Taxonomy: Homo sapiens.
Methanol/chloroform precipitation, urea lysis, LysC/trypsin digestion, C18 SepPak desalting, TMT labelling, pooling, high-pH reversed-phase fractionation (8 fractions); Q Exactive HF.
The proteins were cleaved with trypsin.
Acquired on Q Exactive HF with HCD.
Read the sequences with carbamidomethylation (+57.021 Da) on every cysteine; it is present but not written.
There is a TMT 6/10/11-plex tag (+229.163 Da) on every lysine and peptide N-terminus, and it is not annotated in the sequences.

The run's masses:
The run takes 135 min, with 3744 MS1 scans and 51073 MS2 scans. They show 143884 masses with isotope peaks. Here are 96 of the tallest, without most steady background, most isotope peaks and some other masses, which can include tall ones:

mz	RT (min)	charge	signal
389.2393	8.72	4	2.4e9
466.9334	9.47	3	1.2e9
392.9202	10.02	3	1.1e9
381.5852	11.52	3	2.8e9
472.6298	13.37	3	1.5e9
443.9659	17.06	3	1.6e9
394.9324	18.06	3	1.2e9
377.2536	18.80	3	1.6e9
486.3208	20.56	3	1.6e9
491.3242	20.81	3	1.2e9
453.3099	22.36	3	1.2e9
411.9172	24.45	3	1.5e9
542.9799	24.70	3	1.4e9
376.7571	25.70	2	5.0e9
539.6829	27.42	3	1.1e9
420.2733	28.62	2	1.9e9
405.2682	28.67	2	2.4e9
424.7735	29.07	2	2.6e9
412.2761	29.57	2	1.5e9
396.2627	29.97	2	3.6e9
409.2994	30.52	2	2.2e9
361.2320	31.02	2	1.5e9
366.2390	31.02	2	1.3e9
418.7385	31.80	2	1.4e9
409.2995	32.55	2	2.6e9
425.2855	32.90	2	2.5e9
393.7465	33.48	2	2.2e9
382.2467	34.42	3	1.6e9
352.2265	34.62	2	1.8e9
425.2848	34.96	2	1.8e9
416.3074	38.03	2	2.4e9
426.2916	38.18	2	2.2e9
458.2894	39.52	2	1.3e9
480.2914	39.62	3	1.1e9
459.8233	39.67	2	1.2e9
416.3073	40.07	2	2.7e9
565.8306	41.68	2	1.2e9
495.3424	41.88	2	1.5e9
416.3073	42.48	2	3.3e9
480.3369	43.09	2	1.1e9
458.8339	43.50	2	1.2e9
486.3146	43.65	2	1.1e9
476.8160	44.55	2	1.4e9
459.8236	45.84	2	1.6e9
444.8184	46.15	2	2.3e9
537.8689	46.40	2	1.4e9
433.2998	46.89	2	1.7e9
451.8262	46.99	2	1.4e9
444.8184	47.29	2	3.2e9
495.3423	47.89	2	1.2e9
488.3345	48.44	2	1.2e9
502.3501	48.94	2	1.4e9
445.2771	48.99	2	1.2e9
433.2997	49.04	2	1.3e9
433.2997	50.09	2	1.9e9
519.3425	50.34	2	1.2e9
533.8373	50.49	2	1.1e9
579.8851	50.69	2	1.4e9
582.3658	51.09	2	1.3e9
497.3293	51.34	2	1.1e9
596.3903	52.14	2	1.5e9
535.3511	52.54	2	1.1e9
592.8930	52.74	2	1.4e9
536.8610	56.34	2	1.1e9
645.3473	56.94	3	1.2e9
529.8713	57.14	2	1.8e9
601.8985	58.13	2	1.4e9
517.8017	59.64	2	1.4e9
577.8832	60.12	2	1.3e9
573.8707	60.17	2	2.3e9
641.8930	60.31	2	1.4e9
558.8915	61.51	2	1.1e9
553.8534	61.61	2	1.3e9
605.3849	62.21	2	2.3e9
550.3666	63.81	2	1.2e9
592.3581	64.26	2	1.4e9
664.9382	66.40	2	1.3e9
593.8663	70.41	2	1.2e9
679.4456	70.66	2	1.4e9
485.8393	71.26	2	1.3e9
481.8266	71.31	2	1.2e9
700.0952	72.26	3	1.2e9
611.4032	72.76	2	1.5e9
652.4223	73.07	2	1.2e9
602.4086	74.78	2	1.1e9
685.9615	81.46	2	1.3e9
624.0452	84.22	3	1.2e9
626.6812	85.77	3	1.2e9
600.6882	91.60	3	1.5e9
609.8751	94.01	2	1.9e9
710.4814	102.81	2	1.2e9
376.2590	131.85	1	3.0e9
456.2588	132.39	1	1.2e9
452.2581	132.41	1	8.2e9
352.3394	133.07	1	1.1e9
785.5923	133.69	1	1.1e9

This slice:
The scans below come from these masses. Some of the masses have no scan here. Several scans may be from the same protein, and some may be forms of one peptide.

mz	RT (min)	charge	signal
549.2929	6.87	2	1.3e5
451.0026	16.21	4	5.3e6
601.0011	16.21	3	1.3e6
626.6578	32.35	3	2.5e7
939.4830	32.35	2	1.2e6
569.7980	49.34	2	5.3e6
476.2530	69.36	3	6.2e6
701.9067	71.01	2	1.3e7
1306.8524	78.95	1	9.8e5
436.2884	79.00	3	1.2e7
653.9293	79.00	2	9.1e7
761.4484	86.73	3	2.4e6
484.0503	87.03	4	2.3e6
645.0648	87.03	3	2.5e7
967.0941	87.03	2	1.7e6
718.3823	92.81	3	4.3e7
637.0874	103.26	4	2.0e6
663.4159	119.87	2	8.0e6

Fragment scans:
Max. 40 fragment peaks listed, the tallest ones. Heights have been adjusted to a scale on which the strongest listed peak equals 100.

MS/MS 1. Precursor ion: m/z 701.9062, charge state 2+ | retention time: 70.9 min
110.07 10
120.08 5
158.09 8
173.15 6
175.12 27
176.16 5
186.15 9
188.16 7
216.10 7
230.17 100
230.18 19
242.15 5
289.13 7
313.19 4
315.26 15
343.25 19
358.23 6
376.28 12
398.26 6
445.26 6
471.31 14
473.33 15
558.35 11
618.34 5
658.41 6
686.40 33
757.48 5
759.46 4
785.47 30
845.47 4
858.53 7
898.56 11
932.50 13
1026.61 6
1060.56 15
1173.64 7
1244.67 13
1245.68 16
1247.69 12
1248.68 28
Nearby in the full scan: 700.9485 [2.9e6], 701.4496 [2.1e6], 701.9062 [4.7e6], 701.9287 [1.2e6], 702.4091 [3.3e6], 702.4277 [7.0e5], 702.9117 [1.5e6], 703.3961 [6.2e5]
Peak identities: 175.12 y1+, 618.34 y5+, 845.47 y7+, 932.50 y8+, 1060.56 y9+, 343.25 b1+, 471.31 b2+, 558.35 b3+, 686.40 b4+, 785.47 b5+, 898.56 b6+, 1026.61 b7+, 158.09 y1-NH3+, 289.13 y2-NH3+, 315.26 a1+, 658.41 a4+, 757.48 a5+, 216.10 QS internal, 242.15 LQ internal, 313.19 LQA internal, 230.17 intact tag
Assignment: LQSQVLQAMR
Assignment confidence: 99%

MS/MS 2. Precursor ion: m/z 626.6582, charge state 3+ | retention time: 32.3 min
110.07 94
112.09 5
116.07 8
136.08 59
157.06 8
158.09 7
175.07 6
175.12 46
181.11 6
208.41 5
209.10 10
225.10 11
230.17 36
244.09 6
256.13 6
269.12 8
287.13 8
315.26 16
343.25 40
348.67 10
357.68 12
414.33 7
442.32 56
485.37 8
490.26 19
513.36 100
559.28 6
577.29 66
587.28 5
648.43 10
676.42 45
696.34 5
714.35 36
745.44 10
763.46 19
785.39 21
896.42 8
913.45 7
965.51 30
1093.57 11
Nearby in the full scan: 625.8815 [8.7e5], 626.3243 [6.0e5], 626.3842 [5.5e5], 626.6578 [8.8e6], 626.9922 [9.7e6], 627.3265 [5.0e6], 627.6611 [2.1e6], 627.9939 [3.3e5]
Peak identities: 175.12 y1+, 490.26 y4+, 577.29 y5+, 714.35 y6+, 357.68 y6++, 785.39 y7+, 913.45 y8+, 343.25 b1+, 442.32 b2+, 513.36 b3+, 676.42 b4+, 763.46 b5+, 965.51 b7+, 1093.57 b8+, 158.09 y1-NH3+, 287.13 y2-NH3+, 559.28 y5-H2O+, 696.34 y6-H2O+, 348.67 y6-H2O++, 896.42 y8-NH3+, 745.44 b5-H2O+, 315.26 a1+, 414.33 a2+, 485.37 a3+, 648.43 a4+, 157.06 SS-H2O internal, 175.07 SS internal, 181.11 AH-CO internal, 209.10 AH internal, 225.10 HS internal, 244.09 DQ internal, 110.07 imm. H, 112.09 imm. R-NH3, 136.08 imm. Y, 230.17 intact tag
Assignment: LVAYSSDQAHSSVER
Assignment confidence: 99%

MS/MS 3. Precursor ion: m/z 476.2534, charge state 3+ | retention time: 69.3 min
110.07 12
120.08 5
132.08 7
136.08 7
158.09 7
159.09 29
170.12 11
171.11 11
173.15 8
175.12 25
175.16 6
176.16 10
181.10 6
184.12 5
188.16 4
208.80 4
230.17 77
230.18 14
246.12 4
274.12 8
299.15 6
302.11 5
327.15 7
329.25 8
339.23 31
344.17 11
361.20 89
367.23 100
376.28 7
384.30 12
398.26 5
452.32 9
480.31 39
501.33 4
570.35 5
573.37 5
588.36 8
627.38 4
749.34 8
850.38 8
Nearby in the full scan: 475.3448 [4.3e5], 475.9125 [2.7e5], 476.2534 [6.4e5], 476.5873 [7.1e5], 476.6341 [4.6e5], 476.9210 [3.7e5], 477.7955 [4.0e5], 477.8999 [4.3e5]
Peak identities: 175.12 y1+, 361.20 y2+, 749.34 y5+, 850.38 y6+, 367.23 b1+, 184.12 b1++, 480.31 b2+, 158.09 y1-NH3+, 344.17 y2-NH3+, 339.23 a1+, 452.32 a2+, 246.12 SW-CO internal, 274.12 SW internal, 302.11 WD internal, 110.07 imm. H, 159.09 imm. W, 230.17 intact tag
Assignment: HLPTSWDWR
Assignment confidence: 99%

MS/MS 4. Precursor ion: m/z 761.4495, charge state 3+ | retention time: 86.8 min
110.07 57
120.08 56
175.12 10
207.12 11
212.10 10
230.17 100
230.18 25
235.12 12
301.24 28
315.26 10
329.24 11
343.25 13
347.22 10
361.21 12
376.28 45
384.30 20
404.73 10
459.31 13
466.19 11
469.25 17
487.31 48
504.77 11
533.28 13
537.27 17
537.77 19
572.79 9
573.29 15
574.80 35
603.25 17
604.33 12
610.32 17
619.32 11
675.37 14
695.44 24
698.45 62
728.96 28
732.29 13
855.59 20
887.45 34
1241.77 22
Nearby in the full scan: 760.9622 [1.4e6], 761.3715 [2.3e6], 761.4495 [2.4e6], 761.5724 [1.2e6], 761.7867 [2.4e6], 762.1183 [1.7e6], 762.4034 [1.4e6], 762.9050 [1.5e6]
Peak identities: 376.28 y1+, 855.59 y6+, 698.45 y11++, 343.25 b1+, 604.33 b3+, 675.37 b4+, 887.45 b6+, 315.26 a1+, 230.17 intact tag
Assignment: LTCAPDPSTVRPVAVLK
Assignment confidence: 90%

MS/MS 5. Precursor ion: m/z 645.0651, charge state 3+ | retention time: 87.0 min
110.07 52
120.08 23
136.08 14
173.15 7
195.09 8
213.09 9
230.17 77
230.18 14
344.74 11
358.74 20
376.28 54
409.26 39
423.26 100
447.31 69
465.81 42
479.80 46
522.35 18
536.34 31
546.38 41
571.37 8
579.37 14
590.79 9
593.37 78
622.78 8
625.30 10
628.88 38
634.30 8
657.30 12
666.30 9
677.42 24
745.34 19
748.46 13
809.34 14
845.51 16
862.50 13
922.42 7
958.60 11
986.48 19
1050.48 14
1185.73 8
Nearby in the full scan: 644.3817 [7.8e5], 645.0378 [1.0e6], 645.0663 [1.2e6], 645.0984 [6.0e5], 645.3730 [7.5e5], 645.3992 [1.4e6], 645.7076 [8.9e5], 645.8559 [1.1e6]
Peak identities: 376.28 y1+, 447.31 y2+, 546.38 y3+, 677.42 y4+, 748.46 y5+, 862.50 y6+, 358.74 b2++, 845.51 b3+, 423.26 b3++, 958.60 b4+, 479.80 b4++, 536.34 b5++, 1185.73 b6+, 593.37 b6++, 628.88 b7++, 230.17 intact tag
Assignment: KEELLNAMVAK
Assignment confidence: 99%

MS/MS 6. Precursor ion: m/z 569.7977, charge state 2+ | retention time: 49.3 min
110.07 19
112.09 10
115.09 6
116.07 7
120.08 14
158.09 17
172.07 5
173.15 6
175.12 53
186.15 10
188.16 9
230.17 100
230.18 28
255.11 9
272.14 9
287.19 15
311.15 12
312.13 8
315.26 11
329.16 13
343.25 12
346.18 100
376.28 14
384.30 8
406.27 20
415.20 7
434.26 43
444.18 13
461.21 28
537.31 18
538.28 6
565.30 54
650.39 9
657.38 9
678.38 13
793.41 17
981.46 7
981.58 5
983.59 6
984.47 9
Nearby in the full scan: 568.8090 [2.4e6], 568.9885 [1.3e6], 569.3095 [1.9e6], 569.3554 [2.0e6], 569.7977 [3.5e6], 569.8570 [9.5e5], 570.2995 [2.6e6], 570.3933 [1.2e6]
Peak identities: 175.12 y1+, 346.18 y3+, 461.21 y4+, 287.19 b1+, 434.26 b2+, 565.30 b3+, 678.38 b4+, 793.41 b5+, 158.09 y1-NH3+, 272.14 y2-NH3+, 329.16 y3-NH3+, 444.18 y4-NH3+, 406.27 a2+, 537.31 a3+, 650.39 a4+, 172.07 GN internal, 112.09 imm. R-NH3, 120.08 imm. F, 230.17 intact tag
Assignment: GFMIN[+0.9840]GNR
Assignment confidence: 99%

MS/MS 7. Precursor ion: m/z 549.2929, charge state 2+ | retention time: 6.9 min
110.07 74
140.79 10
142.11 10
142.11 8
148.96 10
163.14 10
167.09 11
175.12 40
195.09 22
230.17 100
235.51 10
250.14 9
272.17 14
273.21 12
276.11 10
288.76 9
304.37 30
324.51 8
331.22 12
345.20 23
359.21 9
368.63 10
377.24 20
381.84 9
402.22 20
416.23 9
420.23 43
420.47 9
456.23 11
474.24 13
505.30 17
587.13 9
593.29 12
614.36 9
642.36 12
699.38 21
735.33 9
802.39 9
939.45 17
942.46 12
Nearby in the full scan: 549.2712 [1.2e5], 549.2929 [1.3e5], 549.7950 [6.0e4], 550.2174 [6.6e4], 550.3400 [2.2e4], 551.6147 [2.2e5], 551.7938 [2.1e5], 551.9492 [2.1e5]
Peak identities: 175.12 y1+, 456.23 y4+, 593.29 y5+, 377.24 b1+, 505.30 b2+, 642.36 b3+, 699.38 b4+, 614.36 a3+, 110.07 imm. H, 230.17 intact tag
Assignment: FQHGHSR
Assignment confidence: 98%

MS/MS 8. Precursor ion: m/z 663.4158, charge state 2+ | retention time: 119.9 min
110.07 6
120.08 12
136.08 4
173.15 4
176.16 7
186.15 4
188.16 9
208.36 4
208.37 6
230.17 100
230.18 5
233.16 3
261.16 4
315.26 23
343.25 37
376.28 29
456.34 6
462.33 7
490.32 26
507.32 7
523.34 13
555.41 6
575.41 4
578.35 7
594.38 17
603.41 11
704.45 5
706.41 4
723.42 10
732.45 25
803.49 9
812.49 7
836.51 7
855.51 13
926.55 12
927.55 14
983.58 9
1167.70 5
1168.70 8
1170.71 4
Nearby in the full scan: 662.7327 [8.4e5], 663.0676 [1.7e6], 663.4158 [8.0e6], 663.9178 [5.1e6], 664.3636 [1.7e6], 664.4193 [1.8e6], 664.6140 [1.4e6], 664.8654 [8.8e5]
Peak identities: 376.28 y1+, 523.34 y2+, 594.38 y3+, 723.42 y4+, 836.51 y5+, 983.58 y6+, 343.25 b1+, 490.32 b2+, 603.41 b3+, 732.45 b4+, 803.49 b5+, 315.26 a1+, 462.33 a2+, 575.41 a3+, 704.45 a4+, 233.16 FL-CO internal, 261.16 FL internal, 120.08 imm. F, 230.17 intact tag
Assignment: LFLEAFK
Assignment confidence: 99%

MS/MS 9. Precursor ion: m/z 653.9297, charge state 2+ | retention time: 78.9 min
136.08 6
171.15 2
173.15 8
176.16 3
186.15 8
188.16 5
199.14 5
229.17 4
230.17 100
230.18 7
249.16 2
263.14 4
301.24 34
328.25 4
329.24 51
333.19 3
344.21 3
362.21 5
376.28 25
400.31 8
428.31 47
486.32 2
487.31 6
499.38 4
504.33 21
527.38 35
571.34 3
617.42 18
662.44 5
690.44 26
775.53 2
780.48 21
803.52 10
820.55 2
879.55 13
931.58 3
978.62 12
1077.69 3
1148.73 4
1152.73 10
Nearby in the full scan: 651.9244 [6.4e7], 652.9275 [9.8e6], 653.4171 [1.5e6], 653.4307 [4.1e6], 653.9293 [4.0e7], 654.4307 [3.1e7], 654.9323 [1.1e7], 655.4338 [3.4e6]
Peak identities: 376.28 y1+, 504.33 y2+, 617.42 y3+, 780.48 y4+, 879.55 y5+, 978.62 y6+, 329.24 b1+, 428.31 b2+, 527.38 b3+, 690.44 b4+, 803.52 b5+, 931.58 b6+, 486.32 y2-H2O+, 487.31 y2-NH3+, 301.24 a1+, 400.31 a2+, 499.38 a3+, 662.44 a4+, 775.53 a5+, 171.15 VV-CO internal, 199.14 VV internal, 263.14 VY internal, 362.21 VVY internal, 136.08 imm. Y, 230.17 intact tag
Assignment: VVVYLQK
Assignment confidence: 99%

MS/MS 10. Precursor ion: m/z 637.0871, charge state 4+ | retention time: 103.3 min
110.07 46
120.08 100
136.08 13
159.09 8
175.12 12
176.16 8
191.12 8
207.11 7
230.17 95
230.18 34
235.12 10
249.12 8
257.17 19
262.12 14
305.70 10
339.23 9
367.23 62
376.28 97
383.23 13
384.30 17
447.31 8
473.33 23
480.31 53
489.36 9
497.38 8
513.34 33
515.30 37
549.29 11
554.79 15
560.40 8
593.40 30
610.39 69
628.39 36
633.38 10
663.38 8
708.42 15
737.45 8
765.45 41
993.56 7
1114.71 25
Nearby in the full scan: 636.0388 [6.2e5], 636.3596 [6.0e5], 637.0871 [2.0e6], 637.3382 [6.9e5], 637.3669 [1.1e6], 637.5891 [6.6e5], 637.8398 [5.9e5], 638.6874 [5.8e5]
Peak identities: 376.28 y1+, 513.34 y2+, 257.17 y2++, 610.39 y3+, 305.70 y3++, 367.23 b1+, 480.31 b2+, 593.40 b3+, 708.42 b4+, 765.45 b5+, 383.23 b5++, 993.56 b7+, 339.23 a1+, 737.45 a5+, 235.12 PH internal, 262.12 FN internal, 110.07 imm. H, 120.08 imm. F, 230.17 intact tag
Assignment: HLLN[+0.9840]GVEFADSFNFNPHK
Assignment confidence: 99%

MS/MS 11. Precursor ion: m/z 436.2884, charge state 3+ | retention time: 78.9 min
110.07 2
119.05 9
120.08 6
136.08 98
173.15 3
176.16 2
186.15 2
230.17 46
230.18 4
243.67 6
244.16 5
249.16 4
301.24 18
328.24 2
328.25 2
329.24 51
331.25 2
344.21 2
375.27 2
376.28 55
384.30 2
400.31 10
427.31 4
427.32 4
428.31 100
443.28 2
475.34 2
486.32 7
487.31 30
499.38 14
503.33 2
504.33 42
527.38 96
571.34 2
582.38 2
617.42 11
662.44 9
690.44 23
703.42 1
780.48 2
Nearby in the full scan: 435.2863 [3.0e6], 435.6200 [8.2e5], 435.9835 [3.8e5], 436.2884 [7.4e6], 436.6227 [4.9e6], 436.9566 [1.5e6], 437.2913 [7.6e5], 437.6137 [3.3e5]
The same neutral mass as scan 9, in a different charge state and at about the same time. Recurring here: scan 9's b1+, b2+, b3+, b4+, y1+, y2+, y3+ and y4+.
Peak identities: 376.28 y1+, 504.33 y2+, 617.42 y3+, 780.48 y4+, 329.24 b1+, 428.31 b2+, 527.38 b3+, 690.44 b4+, 486.32 y2-H2O+, 487.31 y2-NH3+, 244.16 y2-NH3++, 301.24 a1+, 400.31 a2+, 499.38 a3+, 662.44 a4+, 136.08 imm. Y, 230.17 intact tag
Assignment: VVVYLQK
Assignment confidence: 99%

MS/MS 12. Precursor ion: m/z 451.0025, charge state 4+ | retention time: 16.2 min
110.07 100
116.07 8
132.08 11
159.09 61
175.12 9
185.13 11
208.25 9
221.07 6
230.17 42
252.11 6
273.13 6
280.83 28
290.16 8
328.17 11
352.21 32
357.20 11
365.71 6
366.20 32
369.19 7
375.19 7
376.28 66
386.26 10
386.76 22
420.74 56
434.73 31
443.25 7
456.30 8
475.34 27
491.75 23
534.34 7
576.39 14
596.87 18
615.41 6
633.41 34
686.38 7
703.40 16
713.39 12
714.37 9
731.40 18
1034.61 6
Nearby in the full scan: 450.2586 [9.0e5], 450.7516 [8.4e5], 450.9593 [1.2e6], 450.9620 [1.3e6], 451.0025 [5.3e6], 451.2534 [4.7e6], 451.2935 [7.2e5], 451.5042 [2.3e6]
Peak identities: 376.28 y1+, 475.34 y2+, 576.39 y3+, 633.41 y4+, 731.40 b6+, 366.20 b6++, 434.73 b7++, 290.16 b7+++, 491.75 b8++, 328.17 b8+++, 615.41 y4-H2O+, 713.39 b6-H2O+, 714.37 b6-NH3+, 357.20 b6-H2O++, 703.40 a6+, 252.11 HN internal, 110.07 imm. H, 159.09 imm. W, 230.17 intact tag
Assignment: RGGSGSHNWGTVK
Assignment confidence: 99%

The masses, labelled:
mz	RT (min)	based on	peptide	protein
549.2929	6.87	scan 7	FQHGHSR	LENG8
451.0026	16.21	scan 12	RGGSGSHNWGTVK	SERBP1
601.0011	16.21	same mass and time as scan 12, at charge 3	RGGSGSHNWGTVK	SERBP1
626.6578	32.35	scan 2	LVAYSSDQAHSSVER	DDC
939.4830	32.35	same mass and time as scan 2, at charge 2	LVAYSSDQAHSSVER	DDC
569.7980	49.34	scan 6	GFMIN[+0.9840]GNR	NDUFAF3
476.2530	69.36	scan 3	HLPTSWDWR	CTSC
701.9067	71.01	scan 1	LQSQVLQAMR	NDUFAF3
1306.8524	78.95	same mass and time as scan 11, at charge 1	VVVYLQK	CTSC
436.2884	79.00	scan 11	VVVYLQK	CTSC
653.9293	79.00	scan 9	VVVYLQK	CTSC
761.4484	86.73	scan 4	LTCAPDPSTVRPVAVLK	LENG8
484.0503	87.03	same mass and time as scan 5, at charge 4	KEELLNAMVAK	CORO7
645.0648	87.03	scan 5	KEELLNAMVAK	CORO7
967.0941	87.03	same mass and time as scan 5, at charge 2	KEELLNAMVAK	CORO7
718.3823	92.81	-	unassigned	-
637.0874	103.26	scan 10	HLLN[+0.9840]GVEFADSFNFNPHK	DDC
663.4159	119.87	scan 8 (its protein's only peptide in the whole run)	LFLEAFK	FCGRT (rests on one peptide)

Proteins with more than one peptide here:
- Scans 1 and 6: 2 peptides of NADH dehydrogenase [ubiquinone] 1 alpha subcomplex assembly factor 3 (NDUFAF3, Q9BU61). These scans cover residues 67-74 and 126-135 of its 184 residues.
- Scans 2 and 10: 2 peptides of Aromatic-L-amino-acid decarboxylase (DDC, P20711). These scans cover residues 183-197 and 286-303 of its 480 residues.
- Scans 3, 9 and 11: 2 peptides of Dipeptidyl peptidase 1 (CTSC, P53634). These scans cover residues 64-70 and 230-238 of its 463 residues.
- Scans 4 and 7: 2 peptides of Leukocyte receptor cluster member 8 (LENG8, Q96PV6). These scans cover residues 516-522 and 564-580 of its 800 residues.